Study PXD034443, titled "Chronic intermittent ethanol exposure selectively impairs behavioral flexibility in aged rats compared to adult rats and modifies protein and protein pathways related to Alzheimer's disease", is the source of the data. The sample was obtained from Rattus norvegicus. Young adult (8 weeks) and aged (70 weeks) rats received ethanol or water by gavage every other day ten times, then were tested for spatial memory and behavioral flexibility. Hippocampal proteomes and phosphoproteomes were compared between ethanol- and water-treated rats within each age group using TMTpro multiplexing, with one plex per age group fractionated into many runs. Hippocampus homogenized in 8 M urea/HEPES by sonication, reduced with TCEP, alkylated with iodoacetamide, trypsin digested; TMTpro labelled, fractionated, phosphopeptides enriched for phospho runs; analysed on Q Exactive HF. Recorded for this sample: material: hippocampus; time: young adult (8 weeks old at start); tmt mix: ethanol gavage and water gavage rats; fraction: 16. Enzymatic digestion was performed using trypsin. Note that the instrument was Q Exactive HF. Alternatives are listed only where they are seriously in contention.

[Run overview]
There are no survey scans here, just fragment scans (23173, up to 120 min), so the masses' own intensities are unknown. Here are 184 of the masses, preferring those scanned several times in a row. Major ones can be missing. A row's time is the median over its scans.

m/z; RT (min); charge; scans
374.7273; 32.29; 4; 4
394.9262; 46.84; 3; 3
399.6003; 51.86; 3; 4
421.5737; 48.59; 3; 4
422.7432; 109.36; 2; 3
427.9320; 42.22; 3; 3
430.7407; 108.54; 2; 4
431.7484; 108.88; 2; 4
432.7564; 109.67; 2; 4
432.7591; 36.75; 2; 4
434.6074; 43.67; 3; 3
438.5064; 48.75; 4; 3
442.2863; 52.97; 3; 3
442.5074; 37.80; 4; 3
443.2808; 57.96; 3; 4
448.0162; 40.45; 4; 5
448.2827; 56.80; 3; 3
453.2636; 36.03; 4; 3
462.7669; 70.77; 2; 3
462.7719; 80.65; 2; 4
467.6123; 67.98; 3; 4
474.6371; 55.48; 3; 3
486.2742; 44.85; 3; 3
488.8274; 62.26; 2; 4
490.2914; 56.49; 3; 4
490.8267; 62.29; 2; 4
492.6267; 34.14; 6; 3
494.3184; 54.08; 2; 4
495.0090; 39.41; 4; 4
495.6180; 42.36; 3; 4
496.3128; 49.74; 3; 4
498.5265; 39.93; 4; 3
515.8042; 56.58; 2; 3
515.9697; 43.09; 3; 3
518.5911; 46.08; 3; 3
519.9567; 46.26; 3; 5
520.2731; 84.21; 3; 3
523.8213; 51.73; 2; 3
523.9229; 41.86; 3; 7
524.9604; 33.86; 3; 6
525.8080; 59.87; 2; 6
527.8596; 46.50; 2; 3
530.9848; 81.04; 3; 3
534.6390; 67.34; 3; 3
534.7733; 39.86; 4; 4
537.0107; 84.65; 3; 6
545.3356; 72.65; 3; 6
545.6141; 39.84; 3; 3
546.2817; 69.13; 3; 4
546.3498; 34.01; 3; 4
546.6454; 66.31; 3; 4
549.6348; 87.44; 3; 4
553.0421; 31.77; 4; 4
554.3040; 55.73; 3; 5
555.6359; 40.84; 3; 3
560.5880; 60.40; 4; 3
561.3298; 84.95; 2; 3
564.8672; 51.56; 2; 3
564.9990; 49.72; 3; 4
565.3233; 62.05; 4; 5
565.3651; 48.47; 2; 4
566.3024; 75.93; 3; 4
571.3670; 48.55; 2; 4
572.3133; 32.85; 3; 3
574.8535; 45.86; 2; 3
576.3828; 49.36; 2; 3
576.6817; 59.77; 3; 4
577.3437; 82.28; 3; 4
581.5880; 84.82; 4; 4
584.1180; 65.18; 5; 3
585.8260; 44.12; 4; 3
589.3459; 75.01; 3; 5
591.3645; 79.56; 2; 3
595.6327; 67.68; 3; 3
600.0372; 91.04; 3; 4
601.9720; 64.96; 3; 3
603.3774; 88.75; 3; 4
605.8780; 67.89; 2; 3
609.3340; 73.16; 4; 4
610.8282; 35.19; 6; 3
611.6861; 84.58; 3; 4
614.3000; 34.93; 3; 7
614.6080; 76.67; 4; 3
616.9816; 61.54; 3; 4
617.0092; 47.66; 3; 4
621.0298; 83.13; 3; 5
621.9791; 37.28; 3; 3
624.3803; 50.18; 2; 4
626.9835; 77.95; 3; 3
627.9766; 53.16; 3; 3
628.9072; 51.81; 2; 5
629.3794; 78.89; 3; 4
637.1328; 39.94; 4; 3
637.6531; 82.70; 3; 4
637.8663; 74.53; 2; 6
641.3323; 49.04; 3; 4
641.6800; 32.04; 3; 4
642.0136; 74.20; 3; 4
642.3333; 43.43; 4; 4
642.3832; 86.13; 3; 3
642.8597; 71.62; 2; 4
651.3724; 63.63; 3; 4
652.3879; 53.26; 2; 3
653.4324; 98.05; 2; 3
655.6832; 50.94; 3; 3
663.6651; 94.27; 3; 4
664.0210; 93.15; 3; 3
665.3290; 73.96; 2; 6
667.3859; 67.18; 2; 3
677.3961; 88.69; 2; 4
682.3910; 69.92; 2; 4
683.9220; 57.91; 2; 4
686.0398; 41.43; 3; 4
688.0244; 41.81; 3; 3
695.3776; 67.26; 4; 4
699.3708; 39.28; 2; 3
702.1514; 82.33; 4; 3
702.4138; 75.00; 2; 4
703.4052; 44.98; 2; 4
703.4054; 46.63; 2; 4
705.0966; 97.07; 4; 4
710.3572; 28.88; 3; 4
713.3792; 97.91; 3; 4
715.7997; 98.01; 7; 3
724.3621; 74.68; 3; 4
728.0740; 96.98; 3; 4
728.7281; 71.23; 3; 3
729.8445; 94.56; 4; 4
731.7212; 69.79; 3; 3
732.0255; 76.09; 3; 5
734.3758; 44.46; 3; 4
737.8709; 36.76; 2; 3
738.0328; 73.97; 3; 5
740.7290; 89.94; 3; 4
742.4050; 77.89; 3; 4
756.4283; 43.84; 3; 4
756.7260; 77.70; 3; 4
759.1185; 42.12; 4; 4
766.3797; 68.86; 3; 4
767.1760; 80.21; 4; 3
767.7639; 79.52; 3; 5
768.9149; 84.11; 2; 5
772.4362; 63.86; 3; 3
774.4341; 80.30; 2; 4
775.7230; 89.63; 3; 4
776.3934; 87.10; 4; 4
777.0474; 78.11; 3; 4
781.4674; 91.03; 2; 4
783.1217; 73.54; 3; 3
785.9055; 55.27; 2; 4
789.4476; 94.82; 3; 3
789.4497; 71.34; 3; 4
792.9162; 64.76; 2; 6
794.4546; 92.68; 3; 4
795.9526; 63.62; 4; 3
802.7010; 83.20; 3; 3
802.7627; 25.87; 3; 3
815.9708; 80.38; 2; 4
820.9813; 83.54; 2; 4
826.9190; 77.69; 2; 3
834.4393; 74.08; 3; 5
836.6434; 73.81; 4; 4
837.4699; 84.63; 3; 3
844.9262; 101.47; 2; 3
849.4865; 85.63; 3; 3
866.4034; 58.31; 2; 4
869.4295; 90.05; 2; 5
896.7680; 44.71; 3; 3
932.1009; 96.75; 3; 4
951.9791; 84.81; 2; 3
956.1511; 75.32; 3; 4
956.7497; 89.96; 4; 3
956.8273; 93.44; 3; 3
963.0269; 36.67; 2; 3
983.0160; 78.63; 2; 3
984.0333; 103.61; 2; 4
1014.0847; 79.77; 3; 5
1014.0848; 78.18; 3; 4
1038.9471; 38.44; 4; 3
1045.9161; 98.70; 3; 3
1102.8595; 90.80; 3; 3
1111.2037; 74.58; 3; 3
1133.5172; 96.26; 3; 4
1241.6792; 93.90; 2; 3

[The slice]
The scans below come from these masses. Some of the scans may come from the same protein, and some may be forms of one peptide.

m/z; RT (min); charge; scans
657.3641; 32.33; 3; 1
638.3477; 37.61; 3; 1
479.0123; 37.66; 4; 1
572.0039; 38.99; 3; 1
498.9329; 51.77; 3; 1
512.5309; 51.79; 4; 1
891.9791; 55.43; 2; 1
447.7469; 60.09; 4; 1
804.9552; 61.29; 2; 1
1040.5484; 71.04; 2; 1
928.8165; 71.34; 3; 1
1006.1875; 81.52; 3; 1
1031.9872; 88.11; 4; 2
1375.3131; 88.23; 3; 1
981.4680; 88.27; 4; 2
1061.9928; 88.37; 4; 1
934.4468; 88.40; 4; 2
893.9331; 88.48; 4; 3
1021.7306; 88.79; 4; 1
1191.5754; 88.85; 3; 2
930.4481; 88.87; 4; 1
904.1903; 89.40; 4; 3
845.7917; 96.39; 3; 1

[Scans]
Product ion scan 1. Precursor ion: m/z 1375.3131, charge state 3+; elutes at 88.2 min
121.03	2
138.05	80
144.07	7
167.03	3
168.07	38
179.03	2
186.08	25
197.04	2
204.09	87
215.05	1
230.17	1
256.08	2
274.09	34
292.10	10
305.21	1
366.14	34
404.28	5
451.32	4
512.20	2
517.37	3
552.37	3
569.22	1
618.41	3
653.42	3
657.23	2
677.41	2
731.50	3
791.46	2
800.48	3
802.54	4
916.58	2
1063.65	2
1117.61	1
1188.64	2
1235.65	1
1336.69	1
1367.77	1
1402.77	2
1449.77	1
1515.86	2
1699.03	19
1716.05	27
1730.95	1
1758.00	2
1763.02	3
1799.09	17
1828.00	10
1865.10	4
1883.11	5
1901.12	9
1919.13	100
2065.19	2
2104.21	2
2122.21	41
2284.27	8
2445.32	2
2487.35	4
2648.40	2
Possible identities:
- [+304.2071]-VLTLANFTTK[+304.2071], glycosylated (about 2408 Da of glycan, composition uncertain) (90%)
Protein: Thy-1 membrane glycoprotein (Thy1, P01830)
Assignments: oxonium HexNAc fragment = 138.05, oxonium HexNAc fragment = 144.07, oxonium HexNAc-2H2O = 168.07, oxonium HexNAc-H2O = 186.08, oxonium HexNAc = 204.09, oxonium NeuAc-H2O = 274.09, oxonium NeuAc = 292.10, cleaved tag = 305.21, oxonium HexHexNAc = 366.14, b_1 = 404.28, y_1 = 451.32, b_2 = 517.37, y_2 = 552.37, b_3 = 618.41, y_3 = 653.42, oxonium HexHexNAcNeuAc = 657.23, b_4 = 731.50, y_4 = 800.48, b_5 = 802.54, b_6 = 916.58, b_7 = 1063.65, Y0 = 1716.05, Y1 = 1919.13, Y2 = 2122.21, Y3 = 2284.27

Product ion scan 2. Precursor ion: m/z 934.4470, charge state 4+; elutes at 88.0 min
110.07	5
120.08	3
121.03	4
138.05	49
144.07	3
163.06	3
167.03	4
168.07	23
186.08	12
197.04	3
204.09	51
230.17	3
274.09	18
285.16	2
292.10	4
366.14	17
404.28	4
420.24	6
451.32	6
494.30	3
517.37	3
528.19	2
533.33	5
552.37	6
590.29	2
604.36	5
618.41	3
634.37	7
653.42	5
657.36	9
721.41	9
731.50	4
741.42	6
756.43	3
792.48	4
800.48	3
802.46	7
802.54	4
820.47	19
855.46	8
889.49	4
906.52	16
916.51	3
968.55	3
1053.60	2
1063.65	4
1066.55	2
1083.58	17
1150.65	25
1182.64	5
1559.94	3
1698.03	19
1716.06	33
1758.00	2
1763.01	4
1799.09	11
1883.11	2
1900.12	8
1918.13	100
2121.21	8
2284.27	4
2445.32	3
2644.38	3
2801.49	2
Possible identities:
- [+304.2071]-VLTLANFTTK[+304.2071] carrying about 2019 Da of N-glycan of unsettled composition (90%)
Protein: Thy-1 membrane glycoprotein (Thy1, P01830)
Assignments: F immonium = 120.08, oxonium HexNAc fragment = 138.05, oxonium HexNAc fragment = 144.07, oxonium HexNAc-2H2O = 168.07, oxonium HexNAc-H2O = 186.08, oxonium HexNAc = 204.09, oxonium NeuAc-H2O = 274.09, oxonium NeuAc = 292.10, oxonium HexHexNAc = 366.14, b_1 = 404.28, y_1 = 451.32, b_2 = 517.37, oxonium Hex2HexNAc = 528.19, y_2 = 552.37, b_3 = 618.41, y_3 = 653.42, b_4 = 731.50, y_4 = 800.48, b_5 = 802.54, b_7 = 1063.65, Y0 = 1716.06, Y3 = 2284.27

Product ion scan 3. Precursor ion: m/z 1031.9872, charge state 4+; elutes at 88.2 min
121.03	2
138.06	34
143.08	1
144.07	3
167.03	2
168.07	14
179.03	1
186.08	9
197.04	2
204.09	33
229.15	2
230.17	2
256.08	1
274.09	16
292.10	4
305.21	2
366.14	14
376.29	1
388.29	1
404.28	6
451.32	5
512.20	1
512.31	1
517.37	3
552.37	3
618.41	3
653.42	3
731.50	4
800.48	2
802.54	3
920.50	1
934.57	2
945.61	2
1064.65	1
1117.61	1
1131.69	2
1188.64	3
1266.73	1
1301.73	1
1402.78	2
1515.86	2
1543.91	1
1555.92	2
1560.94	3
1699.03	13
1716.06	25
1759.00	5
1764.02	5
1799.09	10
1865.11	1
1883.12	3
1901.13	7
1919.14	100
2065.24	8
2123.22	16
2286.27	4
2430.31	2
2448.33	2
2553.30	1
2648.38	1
Possible identities:
- [+304.2071]-VLTLANFTTK[+304.2071] plus an N-glycan near 2409 Da; its composition is open (90%)
Protein: Thy-1 membrane glycoprotein (Thy1, P01830)
Assignments: oxonium HexNAc fragment = 138.06, oxonium HexNAc fragment = 144.07, oxonium HexNAc-2H2O = 168.07, oxonium HexNAc-H2O = 186.08, oxonium HexNAc = 204.09, oxonium NeuAc-H2O = 274.09, oxonium NeuAc = 292.10, cleaved tag = 305.21, oxonium HexHexNAc = 366.14, a_1 = 376.29, b_1 = 404.28, y_1 = 451.32, oxonium HexHexNAcFuc = 512.20, b_2 = 517.37, y_2 = 552.37, b_3 = 618.41, y_3 = 653.42, b_4 = 731.50, y_4 = 800.48, b_5 = 802.54, Y0 = 1716.06, Y1 = 1919.14

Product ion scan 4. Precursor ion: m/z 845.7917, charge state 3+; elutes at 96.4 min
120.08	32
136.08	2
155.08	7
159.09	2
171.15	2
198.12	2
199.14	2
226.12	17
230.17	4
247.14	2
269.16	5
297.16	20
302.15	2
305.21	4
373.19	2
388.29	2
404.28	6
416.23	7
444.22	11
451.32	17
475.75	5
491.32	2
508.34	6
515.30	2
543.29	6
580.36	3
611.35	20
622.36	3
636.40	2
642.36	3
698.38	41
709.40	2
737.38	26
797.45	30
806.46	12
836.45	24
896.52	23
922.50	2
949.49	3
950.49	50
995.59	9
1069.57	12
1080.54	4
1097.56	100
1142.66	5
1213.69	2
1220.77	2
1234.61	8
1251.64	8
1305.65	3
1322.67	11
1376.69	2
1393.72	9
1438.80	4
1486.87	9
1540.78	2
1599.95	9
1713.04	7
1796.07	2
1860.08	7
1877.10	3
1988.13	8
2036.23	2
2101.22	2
Possible identities:
- [+304.2071]-VSMDVNFPGAAFVVVSC[+57.0215]K[+304.2071] (99%)
Protein: HECT domain E3 ubiquitin protein ligase 4 (Hectd4, A0A8I5ZZM0)
Assignments: F immonium = 120.08, int(PG) = 155.08, int(VV-CO) = 171.15, int(VV) = 199.14, int(PGA) = 226.12, int(FV) = 247.14, int(PGAA) = 297.16, int(FPG) = 302.15, cleaved tag = 305.21, int(FPGA) = 373.19, b_1 = 404.28, int(PGAAF) = 444.22, y_1 = 451.32, b_2 = 491.32, int(PGAAFV) = 543.29, y_2 = 611.35, b_3 = 622.36, y_3 = 698.38, b_4 = 737.38, y_4 = 797.45, b_5 = 836.45, y_5 = 896.52, a_6 = 922.50, b_6 = 950.49, y_6 = 995.59, a_7 = 1069.57, b_7-NH3 = 1080.54, b_7 = 1097.56, y_7 = 1142.66, y_8 = 1213.69, b_9-NH3 = 1234.61, b_9 = 1251.64, b_10-NH3 = 1305.65, b_10 = 1322.67, b_11-NH3 = 1376.69, b_11 = 1393.72, y_11 = 1438.80, b_12 = 1540.78

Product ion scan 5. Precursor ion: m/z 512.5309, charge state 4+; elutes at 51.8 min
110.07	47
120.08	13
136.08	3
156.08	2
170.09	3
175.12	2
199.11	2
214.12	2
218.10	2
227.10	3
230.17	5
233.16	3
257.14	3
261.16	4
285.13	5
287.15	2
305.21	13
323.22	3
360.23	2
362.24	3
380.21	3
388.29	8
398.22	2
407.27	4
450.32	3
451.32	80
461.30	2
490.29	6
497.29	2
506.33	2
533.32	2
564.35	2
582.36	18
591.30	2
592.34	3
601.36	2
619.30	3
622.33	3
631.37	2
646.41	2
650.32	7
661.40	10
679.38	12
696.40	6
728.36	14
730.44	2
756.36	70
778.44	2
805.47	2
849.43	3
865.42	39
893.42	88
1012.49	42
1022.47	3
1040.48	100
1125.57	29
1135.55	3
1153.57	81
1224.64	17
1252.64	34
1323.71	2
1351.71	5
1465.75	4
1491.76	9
Possible identities:
- FREWHHFLVVNMK[+304.2071] (99%)
Protein: Phosphatidylethanolamine-binding protein 1 (Pebp1, P31044)
Assignments: H immonium = 110.07, F immonium = 120.08, int(VN) = 214.12, int(FL-CO) = 233.16, int(HF-CO) = 257.14, int(FL) = 261.16, int(HF) = 285.13, b_2-NH3 = 287.15, cleaved tag = 305.21, int(FLV) = 360.23, int(HFL) = 398.22, y_1 = 451.32, int(HFLV) = 497.29, y_2-H2O = 564.35, y_2 = 582.36, a_4 = 591.30, b_4 = 619.30, y_3-NH3 = 679.38, y_3 = 696.40, a_5 = 728.36, b_5 = 756.36, y_4-NH3 = 778.44, a_6 = 865.42, b_6 = 893.42, a_7 = 1012.49, b_7-H2O = 1022.47, b_7 = 1040.48, a_8 = 1125.57, b_8-H2O = 1135.55, b_8 = 1153.57, a_9 = 1224.64, b_9 = 1252.64, a_10 = 1323.71, b_10 = 1351.71, b_11 = 1465.75

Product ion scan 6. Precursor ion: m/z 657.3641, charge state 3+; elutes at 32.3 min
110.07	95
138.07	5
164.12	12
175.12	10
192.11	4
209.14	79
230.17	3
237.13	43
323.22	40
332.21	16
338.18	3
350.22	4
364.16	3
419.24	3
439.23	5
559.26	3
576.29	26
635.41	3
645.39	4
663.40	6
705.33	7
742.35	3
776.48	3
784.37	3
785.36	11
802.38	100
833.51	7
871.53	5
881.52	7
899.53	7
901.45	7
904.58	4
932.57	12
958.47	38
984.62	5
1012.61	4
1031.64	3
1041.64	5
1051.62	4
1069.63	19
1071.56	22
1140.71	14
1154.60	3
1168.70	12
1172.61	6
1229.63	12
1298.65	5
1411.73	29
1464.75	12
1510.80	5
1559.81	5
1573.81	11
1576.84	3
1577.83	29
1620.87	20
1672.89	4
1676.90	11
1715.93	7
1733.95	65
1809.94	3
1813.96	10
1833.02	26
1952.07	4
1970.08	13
Possible identities:
- [+304.2071]-HVLSGTLGVPEHTYR (99%)
Protein: Thy-1 membrane glycoprotein (Thy1, P01830)
Assignments: H immonium = 110.07, y_1 = 175.12, y_2 = 338.18, int(PEH) = 364.16, y_3 = 439.23, y_4-NH3 = 559.26, y_4 = 576.29, y_5 = 705.33, y_6-H2O = 784.37, y_6-NH3 = 785.36, y_6 = 802.38, a_6 = 871.53, b_6-H2O = 881.52, b_6 = 899.53, y_7 = 901.45, y_8 = 958.47, a_7 = 984.62, b_7 = 1012.61, a_8 = 1041.64, b_8-H2O = 1051.62, b_8 = 1069.63, y_9 = 1071.56, a_9 = 1140.71, y_10-H2O = 1154.60, b_9 = 1168.70, y_10 = 1172.61, y_11 = 1229.63, y_12-H2O = 1298.65, y_13-H2O = 1411.73, y_14-H2O = 1510.80, p = 1970.08

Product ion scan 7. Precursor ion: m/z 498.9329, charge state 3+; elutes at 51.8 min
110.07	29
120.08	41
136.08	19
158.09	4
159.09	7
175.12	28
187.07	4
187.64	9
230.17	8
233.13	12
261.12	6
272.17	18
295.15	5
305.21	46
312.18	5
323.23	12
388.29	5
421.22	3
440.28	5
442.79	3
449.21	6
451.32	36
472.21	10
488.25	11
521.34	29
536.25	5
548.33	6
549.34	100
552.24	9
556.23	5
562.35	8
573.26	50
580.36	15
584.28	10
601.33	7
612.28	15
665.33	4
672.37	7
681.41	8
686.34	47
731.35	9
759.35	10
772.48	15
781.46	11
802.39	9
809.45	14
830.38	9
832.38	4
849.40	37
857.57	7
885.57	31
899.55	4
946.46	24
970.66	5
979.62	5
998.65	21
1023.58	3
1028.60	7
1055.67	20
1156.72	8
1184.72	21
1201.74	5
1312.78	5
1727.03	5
Possible identities:
- [+304.2071]-PFPYITC[+57.0215]HR (99%)
Protein: Drebrin (Dbn1, Q07266)
Assignments: H immonium = 110.07, F immonium = 120.08, Y immonium = 136.08, y_1-NH3 = 158.09, y_1 = 175.12, int(PY-CO) = 233.13, int(PY) = 261.12, y_2-NH3 = 295.15, cleaved tag = 305.21, y_2 = 312.18, y_3 = 472.21, a_2 = 521.34, b_2 = 549.34, y_4-NH3 = 556.23, y_4 = 573.26, y_5 = 686.34, a_4 = 781.46, b_4 = 809.45, y_6-NH3 = 832.38, y_6 = 849.40, y_7 = 946.46, b_6 = 1023.58

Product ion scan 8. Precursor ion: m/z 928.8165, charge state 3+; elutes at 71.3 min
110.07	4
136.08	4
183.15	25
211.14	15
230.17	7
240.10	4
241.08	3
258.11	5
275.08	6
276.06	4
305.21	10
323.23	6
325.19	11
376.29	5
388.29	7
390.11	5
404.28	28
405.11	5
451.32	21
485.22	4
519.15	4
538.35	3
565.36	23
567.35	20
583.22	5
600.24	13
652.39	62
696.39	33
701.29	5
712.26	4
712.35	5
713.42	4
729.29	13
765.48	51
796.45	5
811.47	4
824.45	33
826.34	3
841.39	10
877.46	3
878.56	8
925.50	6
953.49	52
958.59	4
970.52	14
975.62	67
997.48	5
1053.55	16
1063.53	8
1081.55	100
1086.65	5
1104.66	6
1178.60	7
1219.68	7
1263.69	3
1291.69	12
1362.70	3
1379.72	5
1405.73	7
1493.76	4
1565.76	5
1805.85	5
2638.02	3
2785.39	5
Possible identities:
- [+304.2071]-VYEQEQPLNC[+57.0215]DEPILSNK[+304.2071] (99%)
Protein: Phosphatidylethanolamine-binding protein 1 (Pebp1, P31044)
Assignments: Y immonium = 136.08, int(PL-CO) = 183.15, int(PL) = 211.14, int(EQ-H2O) = 240.10, int(EQ) = 258.11, int(NC[+57.0215]) = 275.08, int(C[+57.0215]D) = 276.06, cleaved tag = 305.21, int(PLN) = 325.19, a_1 = 376.29, int(NC[+57.0215]D) = 390.11, b_1 = 404.28, int(C[+57.0215]DE) = 405.11, y_1 = 451.32, int(PLNC[+57.0215]) = 485.22, int(NC[+57.0215]DE) = 519.15, y_2 = 565.36, b_2 = 567.35, int(PLNC[+57.0215]D) = 600.24, y_3 = 652.39, b_3 = 696.39, int(PLNC[+57.0215]DE) = 729.29, y_4 = 765.48, a_4 = 796.45, b_4 = 824.45, y_5 = 878.56, a_5 = 925.50, b_5 = 953.49, y_6-NH3 = 958.59, y_6 = 975.62, a_6 = 1053.55, b_6-H2O = 1063.53, b_6 = 1081.55, y_7-H2O = 1086.65, y_7 = 1104.66, b_7 = 1178.60, y_8 = 1219.68, a_8 = 1263.69, b_8 = 1291.69, y_9-NH3 = 1362.70, y_9 = 1379.72, b_9 = 1405.73, y_10 = 1493.76, b_10 = 1565.76

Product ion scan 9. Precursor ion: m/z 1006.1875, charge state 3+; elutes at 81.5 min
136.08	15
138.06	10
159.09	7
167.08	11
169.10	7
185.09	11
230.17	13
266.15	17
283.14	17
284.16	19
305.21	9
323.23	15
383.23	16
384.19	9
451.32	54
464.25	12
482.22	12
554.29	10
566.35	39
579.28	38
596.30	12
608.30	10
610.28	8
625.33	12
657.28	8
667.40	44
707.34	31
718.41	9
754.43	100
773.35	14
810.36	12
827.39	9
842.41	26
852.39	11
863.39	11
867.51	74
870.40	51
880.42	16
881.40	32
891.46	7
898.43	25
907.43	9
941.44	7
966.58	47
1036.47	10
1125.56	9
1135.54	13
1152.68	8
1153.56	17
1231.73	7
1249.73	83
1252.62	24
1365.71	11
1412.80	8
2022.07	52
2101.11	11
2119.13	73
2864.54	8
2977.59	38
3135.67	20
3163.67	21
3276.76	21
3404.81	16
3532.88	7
Possible identities:
- DASPANTGLAPPPTADQYPSVVLSTDK[+304.2071] (99%)
Protein: HECT domain E3 ubiquitin protein ligase 4 (Hectd4, A0A8I5ZZM0)
Assignments: Y immonium = 136.08, int(SP-H2O) = 167.08, int(PA) = 169.10, int(SP) = 185.09, int(APP) = 266.15, int(PAN) = 283.14, int(PSV) = 284.16, cleaved tag = 305.21, int(PSVV) = 383.23, int(PANT) = 384.19, y_1 = 451.32, int(PPPTA) = 464.25, int(PPTAD) = 482.22, int(PANTGL) = 554.29, y_2 = 566.35, int(PPPTAD) = 579.28, int(PPTADQ) = 610.28, b_7 = 657.28, y_3 = 667.40, y_4 = 754.43, b_9-NH3 = 810.36, b_9 = 827.39, y_5 = 867.51, b_10-H2O = 880.42, b_10-NH3 = 881.40, b_10 = 898.43, y_6 = 966.58, y_8 = 1152.68, y_9-H2O = 1231.73, y_9 = 1249.73, y_10 = 1412.80, y_16 = 2022.07, y_17-H2O = 2101.11, y_17 = 2119.13

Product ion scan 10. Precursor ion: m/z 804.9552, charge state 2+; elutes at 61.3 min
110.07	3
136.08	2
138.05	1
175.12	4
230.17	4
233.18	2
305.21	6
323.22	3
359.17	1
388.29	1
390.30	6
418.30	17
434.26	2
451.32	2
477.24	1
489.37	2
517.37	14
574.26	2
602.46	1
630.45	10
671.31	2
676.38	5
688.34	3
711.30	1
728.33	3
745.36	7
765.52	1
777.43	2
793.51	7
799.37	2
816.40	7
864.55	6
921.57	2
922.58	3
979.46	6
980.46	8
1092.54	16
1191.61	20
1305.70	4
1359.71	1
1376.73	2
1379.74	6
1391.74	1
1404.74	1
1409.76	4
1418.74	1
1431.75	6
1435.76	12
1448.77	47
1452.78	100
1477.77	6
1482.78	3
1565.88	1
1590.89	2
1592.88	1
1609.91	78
Possible identities:
- [+304.2071]-LVIYAGPNTNSR (99%)
Protein: HECT domain E3 ubiquitin protein ligase 4 (Hectd4, A0A8I5ZZM0)
Assignments: Y immonium = 136.08, y_1 = 175.12, cleaved tag = 305.21, y_3-NH3 = 359.17, a_1 = 390.30, b_1 = 418.30, y_4 = 477.24, a_2 = 489.37, b_2 = 517.37, y_5-NH3 = 574.26, a_3 = 602.46, b_3 = 630.45, y_6-NH3 = 671.31, y_6 = 688.34, y_7-NH3 = 728.33, y_7 = 745.36, a_4 = 765.52, b_4 = 793.51, y_8-NH3 = 799.37, y_8 = 816.40, b_5 = 864.55, b_6 = 921.57, b_6 isotope = 922.58, y_9 = 979.46, y_10 = 1092.54, y_11 = 1191.61

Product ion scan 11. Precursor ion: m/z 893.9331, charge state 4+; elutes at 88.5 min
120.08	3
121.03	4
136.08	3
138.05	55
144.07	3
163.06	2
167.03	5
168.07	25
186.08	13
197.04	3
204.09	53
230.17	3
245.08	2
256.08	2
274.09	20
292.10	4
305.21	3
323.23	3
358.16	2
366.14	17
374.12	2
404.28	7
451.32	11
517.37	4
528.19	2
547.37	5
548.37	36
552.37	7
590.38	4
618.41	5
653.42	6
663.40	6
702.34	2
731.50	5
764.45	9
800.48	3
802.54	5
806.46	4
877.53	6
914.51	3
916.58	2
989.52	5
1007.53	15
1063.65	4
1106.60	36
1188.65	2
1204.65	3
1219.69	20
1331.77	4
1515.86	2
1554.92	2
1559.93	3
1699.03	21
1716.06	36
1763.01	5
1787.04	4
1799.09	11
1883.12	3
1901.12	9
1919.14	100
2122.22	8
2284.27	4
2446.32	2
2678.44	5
Possible identities:
- [+304.2071]-VLTLANFTTK[+304.2071] with an N-glycan of about 1857 Da, composition not settled (90%)
Protein: Thy-1 membrane glycoprotein (Thy1, P01830)
Assignments: F immonium = 120.08, oxonium HexNAc fragment = 138.05, oxonium HexNAc fragment = 144.07, oxonium HexNAc-2H2O = 168.07, oxonium HexNAc-H2O = 186.08, oxonium HexNAc = 204.09, oxonium NeuAc-H2O = 274.09, oxonium NeuAc = 292.10, cleaved tag = 305.21, oxonium HexHexNAc = 366.14, b_1 = 404.28, y_1 = 451.32, b_2 = 517.37, oxonium Hex2HexNAc = 528.19, y_2 = 552.37, b_3 = 618.41, y_3 = 653.42, b_4 = 731.50, y_4 = 800.48, b_5 = 802.54, b_6 = 916.58, b_7 = 1063.65, Y0 = 1716.06, Y1 = 1919.14, Y2 = 2122.22, Y3 = 2284.27, Y4 = 2446.32

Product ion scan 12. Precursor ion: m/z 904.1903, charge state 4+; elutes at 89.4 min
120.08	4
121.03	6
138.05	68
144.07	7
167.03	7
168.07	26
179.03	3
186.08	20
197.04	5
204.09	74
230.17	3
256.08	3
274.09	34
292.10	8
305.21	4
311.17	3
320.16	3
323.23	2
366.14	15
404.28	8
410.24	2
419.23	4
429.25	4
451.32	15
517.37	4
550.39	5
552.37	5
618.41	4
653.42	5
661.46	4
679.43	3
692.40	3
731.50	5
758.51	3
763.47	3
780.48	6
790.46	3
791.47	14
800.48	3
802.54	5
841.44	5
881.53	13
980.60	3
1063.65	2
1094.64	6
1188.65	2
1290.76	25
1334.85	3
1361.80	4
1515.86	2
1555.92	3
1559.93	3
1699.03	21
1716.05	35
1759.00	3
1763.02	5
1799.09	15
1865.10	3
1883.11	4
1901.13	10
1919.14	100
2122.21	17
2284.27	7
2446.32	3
Possible identities:
- [+304.2071]-VLTLAN[+1897.6821]FTTK[+304.2071] (90%)
Protein: Thy-1 membrane glycoprotein (Thy1, P01830)
Assignments: F immonium = 120.08, oxonium HexNAc fragment = 138.05, oxonium HexNAc fragment = 144.07, oxonium HexNAc-2H2O = 168.07, oxonium HexNAc-H2O = 186.08, oxonium HexNAc = 204.09, oxonium NeuAc-H2O = 274.09, oxonium NeuAc = 292.10, cleaved tag = 305.21, oxonium HexHexNAc = 366.14, b_1 = 404.28, y_1 = 451.32, b_2 = 517.37, y_2 = 552.37, b_3 = 618.41, y_3 = 653.42, b_4 = 731.50, y_4 = 800.48, b_5 = 802.54, b_7 = 1063.65, Y0 = 1716.05, Y1 = 1919.14, Y2 = 2122.21, Y3 = 2284.27, Y4 = 2446.32

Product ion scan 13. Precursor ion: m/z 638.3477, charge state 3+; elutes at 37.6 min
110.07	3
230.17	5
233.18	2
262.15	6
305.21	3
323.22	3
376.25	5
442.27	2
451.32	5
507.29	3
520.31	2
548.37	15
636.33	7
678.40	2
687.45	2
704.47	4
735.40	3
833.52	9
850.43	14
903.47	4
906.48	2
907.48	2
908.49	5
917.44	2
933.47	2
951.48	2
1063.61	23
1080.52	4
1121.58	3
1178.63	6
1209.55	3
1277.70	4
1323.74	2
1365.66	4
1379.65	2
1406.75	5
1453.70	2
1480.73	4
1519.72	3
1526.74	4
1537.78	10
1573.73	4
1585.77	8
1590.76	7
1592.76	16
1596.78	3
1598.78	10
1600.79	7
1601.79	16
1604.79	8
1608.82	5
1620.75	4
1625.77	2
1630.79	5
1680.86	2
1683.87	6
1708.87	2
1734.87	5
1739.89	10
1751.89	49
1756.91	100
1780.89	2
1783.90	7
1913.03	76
Possible identities:
- [+304.2071]-AMEVDTEERPK[+304.2071] (99%)
Protein: Nucleolar protein 16 (Nop16, Q1RP77)
Assignments: cleaved tag = 305.21, b_1 = 376.25, y_1 = 451.32, b_2 = 507.29, y_2 = 548.37, b_3 = 636.33, y_3-NH3 = 687.45, y_3 = 704.47, b_4 = 735.40, y_4 = 833.52, b_5 = 850.43, b_6-H2O = 933.47, b_6 = 951.48, y_6 = 1063.61, b_7 = 1080.52, y_7 = 1178.63, b_8 = 1209.55, y_8 = 1277.70, b_9 = 1365.66, y_9 = 1406.75, y_10 = 1537.78, p = 1913.03

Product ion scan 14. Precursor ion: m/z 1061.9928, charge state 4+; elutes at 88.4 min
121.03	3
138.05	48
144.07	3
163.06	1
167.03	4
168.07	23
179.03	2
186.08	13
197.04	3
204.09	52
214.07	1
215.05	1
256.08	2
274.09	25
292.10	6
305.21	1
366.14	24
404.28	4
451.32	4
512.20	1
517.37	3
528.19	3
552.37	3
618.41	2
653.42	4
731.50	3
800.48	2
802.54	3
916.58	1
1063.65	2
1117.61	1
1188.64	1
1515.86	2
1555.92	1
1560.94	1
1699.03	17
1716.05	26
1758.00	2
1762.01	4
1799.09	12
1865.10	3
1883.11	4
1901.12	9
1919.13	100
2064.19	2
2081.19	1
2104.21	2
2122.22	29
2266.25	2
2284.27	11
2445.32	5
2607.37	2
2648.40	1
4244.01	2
Possible identities:
- [+304.2071]-VLTLANFTTK[+304.2071] plus an N-glycan near 2529 Da; its composition is open (90%)
Protein: Thy-1 membrane glycoprotein (Thy1, P01830)
Assignments: oxonium HexNAc fragment = 138.05, oxonium HexNAc fragment = 144.07, oxonium HexNAc-2H2O = 168.07, oxonium HexNAc-H2O = 186.08, oxonium HexNAc = 204.09, oxonium NeuAc-H2O = 274.09, oxonium NeuAc = 292.10, cleaved tag = 305.21, oxonium HexHexNAc = 366.14, b_1 = 404.28, y_1 = 451.32, b_2 = 517.37, oxonium Hex2HexNAc = 528.19, y_2 = 552.37, b_3 = 618.41, y_3 = 653.42, b_4 = 731.50, y_4 = 800.48, b_5 = 802.54, b_6 = 916.58, b_7 = 1063.65, Y0 = 1716.05, Y1 = 1919.13, Y2 = 2122.22, Y3 = 2284.27

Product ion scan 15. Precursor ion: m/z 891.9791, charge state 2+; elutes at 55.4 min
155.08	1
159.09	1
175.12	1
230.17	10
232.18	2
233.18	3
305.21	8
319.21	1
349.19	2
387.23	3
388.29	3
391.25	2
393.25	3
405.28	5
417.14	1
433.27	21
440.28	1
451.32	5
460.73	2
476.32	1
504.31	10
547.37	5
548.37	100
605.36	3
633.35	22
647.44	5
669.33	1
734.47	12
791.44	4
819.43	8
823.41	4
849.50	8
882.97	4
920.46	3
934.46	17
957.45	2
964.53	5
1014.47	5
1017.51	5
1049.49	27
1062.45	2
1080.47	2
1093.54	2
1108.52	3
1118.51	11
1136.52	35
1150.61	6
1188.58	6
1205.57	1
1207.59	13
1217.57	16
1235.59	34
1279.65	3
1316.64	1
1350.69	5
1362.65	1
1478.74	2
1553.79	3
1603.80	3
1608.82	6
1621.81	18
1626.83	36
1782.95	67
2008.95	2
Possible identities:
- [+304.2071]-QAEWDDSVPK[+304.2071] (99%)
Protein: Phosphatidylethanolamine-binding protein 1 (Pebp1, P31044)
Assignments: W immonium = 159.09, cleaved tag = 305.21, a_1 = 405.28, int(WDD) = 417.14, b_1 = 433.27, y_1 = 451.32, a_2 = 476.32, b_2 = 504.31, y_2 = 548.37, a_3 = 605.36, b_3 = 633.35, y_3 = 647.44, y_4 = 734.47, a_4 = 791.44, b_4 = 819.43, y_5 = 849.50, p-H2O 2+ = 882.97, b_5 = 934.46, y_6 = 964.53, b_6 = 1049.49, a_7 = 1108.52, b_7-H2O = 1118.51, b_7 = 1136.52, y_7 = 1150.61, a_8 = 1207.59, b_8-H2O = 1217.57, b_8 = 1235.59, y_8 = 1279.65, y_9 = 1350.69, p = 1782.95

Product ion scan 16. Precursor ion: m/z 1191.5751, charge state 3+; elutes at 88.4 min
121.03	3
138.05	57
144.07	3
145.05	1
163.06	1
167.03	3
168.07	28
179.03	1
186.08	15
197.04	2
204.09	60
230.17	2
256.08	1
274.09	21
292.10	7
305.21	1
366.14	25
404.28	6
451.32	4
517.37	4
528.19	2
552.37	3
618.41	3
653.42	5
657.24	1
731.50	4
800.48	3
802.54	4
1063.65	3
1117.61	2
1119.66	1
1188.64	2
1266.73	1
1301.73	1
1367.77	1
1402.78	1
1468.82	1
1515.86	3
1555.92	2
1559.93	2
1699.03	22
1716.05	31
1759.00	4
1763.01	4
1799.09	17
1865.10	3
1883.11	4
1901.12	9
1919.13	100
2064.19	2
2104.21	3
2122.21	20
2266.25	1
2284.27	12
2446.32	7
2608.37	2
Possible identities:
- [+304.2071]-VLTLANFTTK[+304.2071] plus an N-glycan near 1857 Da; its composition is open (90%)
Protein: Thy-1 membrane glycoprotein (Thy1, P01830)
Assignments: oxonium HexNAc fragment = 138.05, oxonium HexNAc fragment = 144.07, oxonium HexNAc-2H2O = 168.07, oxonium HexNAc-H2O = 186.08, oxonium HexNAc = 204.09, oxonium NeuAc-H2O = 274.09, oxonium NeuAc = 292.10, cleaved tag = 305.21, oxonium HexHexNAc = 366.14, b_1 = 404.28, y_1 = 451.32, b_2 = 517.37, oxonium Hex2HexNAc = 528.19, y_2 = 552.37, b_3 = 618.41, y_3 = 653.42, oxonium HexHexNAcNeuAc = 657.24, b_4 = 731.50, y_4 = 800.48, b_5 = 802.54, b_7 = 1063.65, Y0 = 1716.05, Y1 = 1919.13, Y2 = 2122.21, Y3 = 2284.27, Y4 = 2446.32, Y5 = 2608.37

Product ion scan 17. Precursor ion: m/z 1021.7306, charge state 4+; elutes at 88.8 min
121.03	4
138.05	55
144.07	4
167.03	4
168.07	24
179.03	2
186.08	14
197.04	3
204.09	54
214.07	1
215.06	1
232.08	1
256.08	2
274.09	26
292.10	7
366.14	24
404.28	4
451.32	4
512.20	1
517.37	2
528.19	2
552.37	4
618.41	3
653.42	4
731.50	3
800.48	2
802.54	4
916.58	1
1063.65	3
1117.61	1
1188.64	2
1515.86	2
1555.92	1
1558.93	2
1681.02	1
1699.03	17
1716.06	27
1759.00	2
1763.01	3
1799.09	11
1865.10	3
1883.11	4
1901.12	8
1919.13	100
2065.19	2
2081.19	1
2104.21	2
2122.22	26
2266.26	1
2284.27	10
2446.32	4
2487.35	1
Possible identities:
- [+304.2071]-VLTLANFTTK[+304.2071] carrying about 2368 Da of N-glycan of unsettled composition (90%)
Protein: Thy-1 membrane glycoprotein (Thy1, P01830)
Assignments: oxonium HexNAc fragment = 138.05, oxonium HexNAc fragment = 144.07, oxonium HexNAc-2H2O = 168.07, oxonium HexNAc-H2O = 186.08, oxonium HexNAc = 204.09, oxonium NeuAc-H2O = 274.09, oxonium NeuAc = 292.10, oxonium HexHexNAc = 366.14, b_1 = 404.28, y_1 = 451.32, oxonium HexHexNAcFuc = 512.20, b_2 = 517.37, oxonium Hex2HexNAc = 528.19, y_2 = 552.37, b_3 = 618.41, y_3 = 653.42, b_4 = 731.50, y_4 = 800.48, b_5 = 802.54, b_6 = 916.58, b_7 = 1063.65, Y0 = 1716.06, Y1 = 1919.13, Y1+Fuc = 2065.19, Y2 = 2122.22, Y3 = 2284.27, Y4 = 2446.32

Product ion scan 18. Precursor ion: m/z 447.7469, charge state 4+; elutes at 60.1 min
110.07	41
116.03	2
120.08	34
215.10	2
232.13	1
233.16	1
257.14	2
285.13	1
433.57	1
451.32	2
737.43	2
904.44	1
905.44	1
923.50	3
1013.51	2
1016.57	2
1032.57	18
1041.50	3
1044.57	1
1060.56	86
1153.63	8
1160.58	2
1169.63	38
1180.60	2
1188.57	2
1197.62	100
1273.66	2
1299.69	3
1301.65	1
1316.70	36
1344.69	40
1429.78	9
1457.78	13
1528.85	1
Possible identities:
- [+304.2071]-FREWHHFLVVN (99%)
Protein: Phosphatidylethanolamine-binding protein 1 (Pebp1, P31044)
Assignments: H immonium = 110.07, y_1-NH3 = 116.03, F immonium = 120.08, y_2-NH3 = 215.10, y_2 = 232.13, int(HF-CO) = 257.14, int(HF) = 285.13, b_3 = 737.43, b_4 = 923.50, a_5 = 1032.57, b_5 = 1060.56, a_6 = 1169.63, y_9 = 1180.60, b_6 = 1197.62, a_7 = 1316.70, b_7 = 1344.69, a_8 = 1429.78, b_8 = 1457.78

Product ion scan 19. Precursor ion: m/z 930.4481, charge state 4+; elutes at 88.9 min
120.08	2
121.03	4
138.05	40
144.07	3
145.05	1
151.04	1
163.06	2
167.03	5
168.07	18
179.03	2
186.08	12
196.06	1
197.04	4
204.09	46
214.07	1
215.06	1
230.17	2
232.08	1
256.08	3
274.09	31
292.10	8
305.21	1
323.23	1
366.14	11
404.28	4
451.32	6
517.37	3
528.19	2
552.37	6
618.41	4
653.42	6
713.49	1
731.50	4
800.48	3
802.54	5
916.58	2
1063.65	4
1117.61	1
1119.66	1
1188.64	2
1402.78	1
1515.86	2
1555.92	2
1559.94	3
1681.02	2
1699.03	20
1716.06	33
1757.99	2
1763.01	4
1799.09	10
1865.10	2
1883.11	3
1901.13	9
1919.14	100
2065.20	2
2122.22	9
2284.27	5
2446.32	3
Possible identities:
- [+304.2071]-VLTLANFTTK[+304.2071] with an N-glycan of about 2003 Da, composition not settled (90%)
Protein: Thy-1 membrane glycoprotein (Thy1, P01830)
Assignments: F immonium = 120.08, oxonium HexNAc fragment = 138.05, oxonium HexNAc fragment = 144.07, oxonium HexNAc-2H2O = 168.07, oxonium HexNAc-H2O = 186.08, oxonium HexNAc = 204.09, oxonium NeuAc-H2O = 274.09, oxonium NeuAc = 292.10, cleaved tag = 305.21, oxonium HexHexNAc = 366.14, b_1 = 404.28, y_1 = 451.32, b_2 = 517.37, oxonium Hex2HexNAc = 528.19, y_2 = 552.37, b_3 = 618.41, y_3 = 653.42, b_4-H2O = 713.49, b_4 = 731.50, y_4 = 800.48, b_5 = 802.54, b_6 = 916.58, b_7 = 1063.65, Y0 = 1716.06, Y1 = 1919.14, Y1+Fuc = 2065.20, Y2 = 2122.22, Y3 = 2284.27, Y4 = 2446.32

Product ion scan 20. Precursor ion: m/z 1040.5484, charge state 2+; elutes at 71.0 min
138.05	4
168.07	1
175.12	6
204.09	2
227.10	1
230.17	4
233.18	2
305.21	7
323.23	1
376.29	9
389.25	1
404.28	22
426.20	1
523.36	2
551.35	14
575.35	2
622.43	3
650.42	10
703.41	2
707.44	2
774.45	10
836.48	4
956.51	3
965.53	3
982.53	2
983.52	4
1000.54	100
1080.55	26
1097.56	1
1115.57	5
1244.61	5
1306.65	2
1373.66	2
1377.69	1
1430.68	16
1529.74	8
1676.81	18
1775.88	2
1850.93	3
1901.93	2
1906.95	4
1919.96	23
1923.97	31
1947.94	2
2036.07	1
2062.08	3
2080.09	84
Possible identities:
- [+304.2071]-VFVGEEDPEAQSVTLR (99%)
Protein: FERM domain containing kindlin 3 (Fermt3, B2GVB9)
Assignments: y_1 = 175.12, int(PE) = 227.10, cleaved tag = 305.21, a_1 = 376.29, y_3 = 389.25, b_1 = 404.28, int(PEAQ) = 426.20, a_2 = 523.36, b_2 = 551.35, y_5 = 575.35, a_3 = 622.43, b_3 = 650.42, y_6 = 703.41, b_4 = 707.44, y_7 = 774.45, b_5 = 836.48, b_6 = 965.53, y_9-H2O = 982.53, y_9-NH3 = 983.52, y_9 = 1000.54, b_7 = 1080.55, y_10-H2O = 1097.56, y_10 = 1115.57, y_11 = 1244.61, b_9 = 1306.65, y_12 = 1373.66, b_10 = 1377.69, y_13 = 1430.68, y_14 = 1529.74, y_15 = 1676.81, b_14-NH3 = 1775.88, p = 2080.09

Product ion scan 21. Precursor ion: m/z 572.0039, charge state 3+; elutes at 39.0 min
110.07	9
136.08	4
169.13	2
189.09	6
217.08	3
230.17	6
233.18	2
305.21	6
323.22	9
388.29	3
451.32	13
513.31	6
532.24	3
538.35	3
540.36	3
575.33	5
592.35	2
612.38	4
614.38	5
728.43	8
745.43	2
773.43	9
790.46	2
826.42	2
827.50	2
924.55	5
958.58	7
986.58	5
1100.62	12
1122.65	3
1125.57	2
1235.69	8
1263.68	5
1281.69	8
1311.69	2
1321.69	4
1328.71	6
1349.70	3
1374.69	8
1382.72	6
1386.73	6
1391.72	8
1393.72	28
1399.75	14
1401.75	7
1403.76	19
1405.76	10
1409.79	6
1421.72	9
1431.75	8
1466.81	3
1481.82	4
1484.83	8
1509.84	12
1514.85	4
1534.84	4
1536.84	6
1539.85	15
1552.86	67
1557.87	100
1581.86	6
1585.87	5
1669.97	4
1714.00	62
Possible identities:
- [+304.2071]-MRPTPVNYK[+304.2071] (90%)
Protein: FAST kinase domain-containing protein 2, mitochondrial (Fastkd2, Q5M7V7)
Assignments: Y immonium = 136.08, cleaved tag = 305.21, y_1 = 451.32, b_2-NH3 = 575.33, b_2 = 592.35, y_2 = 614.38, y_3 = 728.43, b_4-NH3 = 773.43, b_4 = 790.46, y_4 = 827.50, y_5 = 924.55, a_6 = 958.58, b_6 = 986.58, b_7 = 1100.62, y_7 = 1122.65, a_8 = 1235.69, b_8 = 1263.68, p = 1714.00

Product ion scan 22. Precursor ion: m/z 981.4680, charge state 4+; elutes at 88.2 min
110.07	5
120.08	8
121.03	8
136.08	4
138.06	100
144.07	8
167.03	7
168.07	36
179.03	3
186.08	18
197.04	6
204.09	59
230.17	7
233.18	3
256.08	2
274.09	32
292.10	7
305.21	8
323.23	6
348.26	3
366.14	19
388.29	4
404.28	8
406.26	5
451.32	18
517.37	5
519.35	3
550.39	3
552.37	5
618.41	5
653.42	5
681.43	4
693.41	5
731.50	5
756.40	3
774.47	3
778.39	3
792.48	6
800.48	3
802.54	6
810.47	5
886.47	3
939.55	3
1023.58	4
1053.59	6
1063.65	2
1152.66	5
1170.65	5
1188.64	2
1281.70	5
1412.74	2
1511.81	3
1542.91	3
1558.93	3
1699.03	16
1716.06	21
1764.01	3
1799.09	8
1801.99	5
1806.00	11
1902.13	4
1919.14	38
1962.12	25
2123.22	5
Possible identities:
- [+304.2071]-VLTLANFTTK[+304.2071] plus an N-glycan near 2206 Da; its composition is open, taking the precursor as the M+1 isotope peak (90%)
Protein: Thy-1 membrane glycoprotein (Thy1, P01830)
Assignments: F immonium = 120.08, oxonium HexNAc fragment = 138.06, oxonium HexNAc fragment = 144.07, oxonium HexNAc-2H2O = 168.07, oxonium HexNAc-H2O = 186.08, oxonium HexNAc = 204.09, oxonium NeuAc-H2O = 274.09, oxonium NeuAc = 292.10, cleaved tag = 305.21, oxonium HexHexNAc = 366.14, b_1 = 404.28, y_1 = 451.32, b_2 = 517.37, y_2 = 552.37, b_3 = 618.41, y_3 = 653.42, b_4 = 731.50, y_4 = 800.48, b_5 = 802.54, b_7 = 1063.65, Y0 = 1716.06, Y1 = 1919.14

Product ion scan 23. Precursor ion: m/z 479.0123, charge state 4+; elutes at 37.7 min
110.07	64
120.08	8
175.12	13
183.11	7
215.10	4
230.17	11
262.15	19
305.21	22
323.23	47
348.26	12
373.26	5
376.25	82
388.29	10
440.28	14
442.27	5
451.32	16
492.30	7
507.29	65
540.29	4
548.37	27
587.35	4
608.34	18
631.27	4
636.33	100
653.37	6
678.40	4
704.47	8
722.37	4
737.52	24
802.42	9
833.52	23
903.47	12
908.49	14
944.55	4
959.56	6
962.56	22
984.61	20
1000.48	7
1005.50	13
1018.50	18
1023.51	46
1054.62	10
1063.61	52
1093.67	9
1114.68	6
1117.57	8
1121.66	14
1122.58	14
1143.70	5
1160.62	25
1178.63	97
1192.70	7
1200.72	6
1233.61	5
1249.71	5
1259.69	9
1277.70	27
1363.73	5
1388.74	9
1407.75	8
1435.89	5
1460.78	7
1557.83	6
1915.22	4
The same neutral mass as scan 13, at another charge and at about the same time. The peaks in common include scan 13's b_3, y_1, y_2, y_3, y_4, y_6, y_7 and y_8.
Possible identities:
- [+304.2071]-AMEVDTEERPK[+304.2071] (99%)
Protein: Nucleolar protein 16 (Nop16, Q1RP77)
Assignments: int(VD) = 215.10, cleaved tag = 305.21, a_1 = 348.26, b_1 = 376.25, y_1 = 451.32, b_2 = 507.29, y_2 = 548.37, a_3 = 608.34, b_3 = 636.33, y_3 = 704.47, y_4 = 833.52, y_5-H2O = 944.55, y_5 = 962.56, y_6 = 1063.61, y_7-H2O = 1160.62, y_7 = 1178.63, y_8-H2O = 1259.69, y_8 = 1277.70, y_9-H2O = 1388.74

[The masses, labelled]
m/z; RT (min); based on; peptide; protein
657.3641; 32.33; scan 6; [+304.2071]-HVLSGTLGVPEHTYR; Thy1
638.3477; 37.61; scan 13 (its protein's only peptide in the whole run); [+304.2071]-AMEVDTEERPK[+304.2071]; Nop16 (rests on one peptide)
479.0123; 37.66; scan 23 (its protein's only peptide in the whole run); [+304.2071]-AMEVDTEERPK[+304.2071]; Nop16 (rests on one peptide)
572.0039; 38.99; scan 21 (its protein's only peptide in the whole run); [+304.2071]-MRPTPVNYK[+304.2071]; Fastkd2 (rests on one peptide)
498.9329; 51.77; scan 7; [+304.2071]-PFPYITC[+57.0215]HR; Dbn1
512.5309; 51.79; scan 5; FREWHHFLVVNMK[+304.2071]; Pebp1
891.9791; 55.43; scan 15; [+304.2071]-QAEWDDSVPK[+304.2071]; Pebp1
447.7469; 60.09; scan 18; [+304.2071]-FREWHHFLVVN; Pebp1
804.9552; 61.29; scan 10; [+304.2071]-LVIYAGPNTNSR; Hectd4
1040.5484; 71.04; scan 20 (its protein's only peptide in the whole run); [+304.2071]-VFVGEEDPEAQSVTLR; Fermt3 (rests on one peptide)
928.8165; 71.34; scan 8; [+304.2071]-VYEQEQPLNC[+57.0215]DEPILSNK[+304.2071]; Pebp1
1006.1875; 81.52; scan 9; DASPANTGLAPPPTADQYPSVVLSTDK[+304.2071]; Hectd4
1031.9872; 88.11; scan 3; [+304.2071]-VLTLANFTTK[+304.2071] with an N-glycan of about 2409 Da, composition not settled; Thy1
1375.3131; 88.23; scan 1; [+304.2071]-VLTLANFTTK[+304.2071] carrying about 2408 Da of N-glycan of unsettled composition; Thy1
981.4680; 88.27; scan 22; [+304.2071]-VLTLANFTTK[+304.2071] plus an N-glycan near 2206 Da; its composition is open, taking the precursor as the M+1 isotope peak; Thy1
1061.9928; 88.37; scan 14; [+304.2071]-VLTLANFTTK[+304.2071] plus an N-glycan near 2529 Da; its composition is open; Thy1
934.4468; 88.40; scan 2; [+304.2071]-VLTLANFTTK[+304.2071] plus an N-glycan near 2019 Da; its composition is open; Thy1
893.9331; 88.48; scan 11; [+304.2071]-VLTLANFTTK[+304.2071], glycosylated (about 1857 Da of glycan, composition uncertain); Thy1
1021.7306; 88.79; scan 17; [+304.2071]-VLTLANFTTK[+304.2071], glycosylated (about 2368 Da of glycan, composition uncertain); Thy1
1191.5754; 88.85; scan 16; [+304.2071]-VLTLANFTTK[+304.2071] with an N-glycan of about 1857 Da, composition not settled; Thy1
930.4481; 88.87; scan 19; [+304.2071]-VLTLANFTTK[+304.2071] carrying about 2003 Da of N-glycan of unsettled composition; Thy1
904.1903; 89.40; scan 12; [+304.2071]-VLTLAN[+1897.6821]FTTK[+304.2071]; Thy1
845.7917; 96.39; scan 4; [+304.2071]-VSMDVNFPGAAFVVVSC[+57.0215]K[+304.2071]; Hectd4

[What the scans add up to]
- Scans 1, 2, 3, 6, 11, 12, 14, 16, 17, 19 and 22: 2 peptides of Thy-1 membrane glycoprotein (Thy1, P01830). These scans cover residues 61-75 and 88-97 of its 161 residues.
- Scans 4, 9 and 10: 3 peptides of HECT domain E3 ubiquitin protein ligase 4 (Hectd4, A0A8I5ZZM0). These scans cover residues 1194-1205, 3092-3109 and 3155-3181 of its 4506 residues.
- Scans 5, 8, 15 and 18: 4 peptides of Phosphatidylethanolamine-binding protein 1 (Pebp1, P31044). These scans cover residues 81-93, 124-141 and 170-179 of its 187 residues.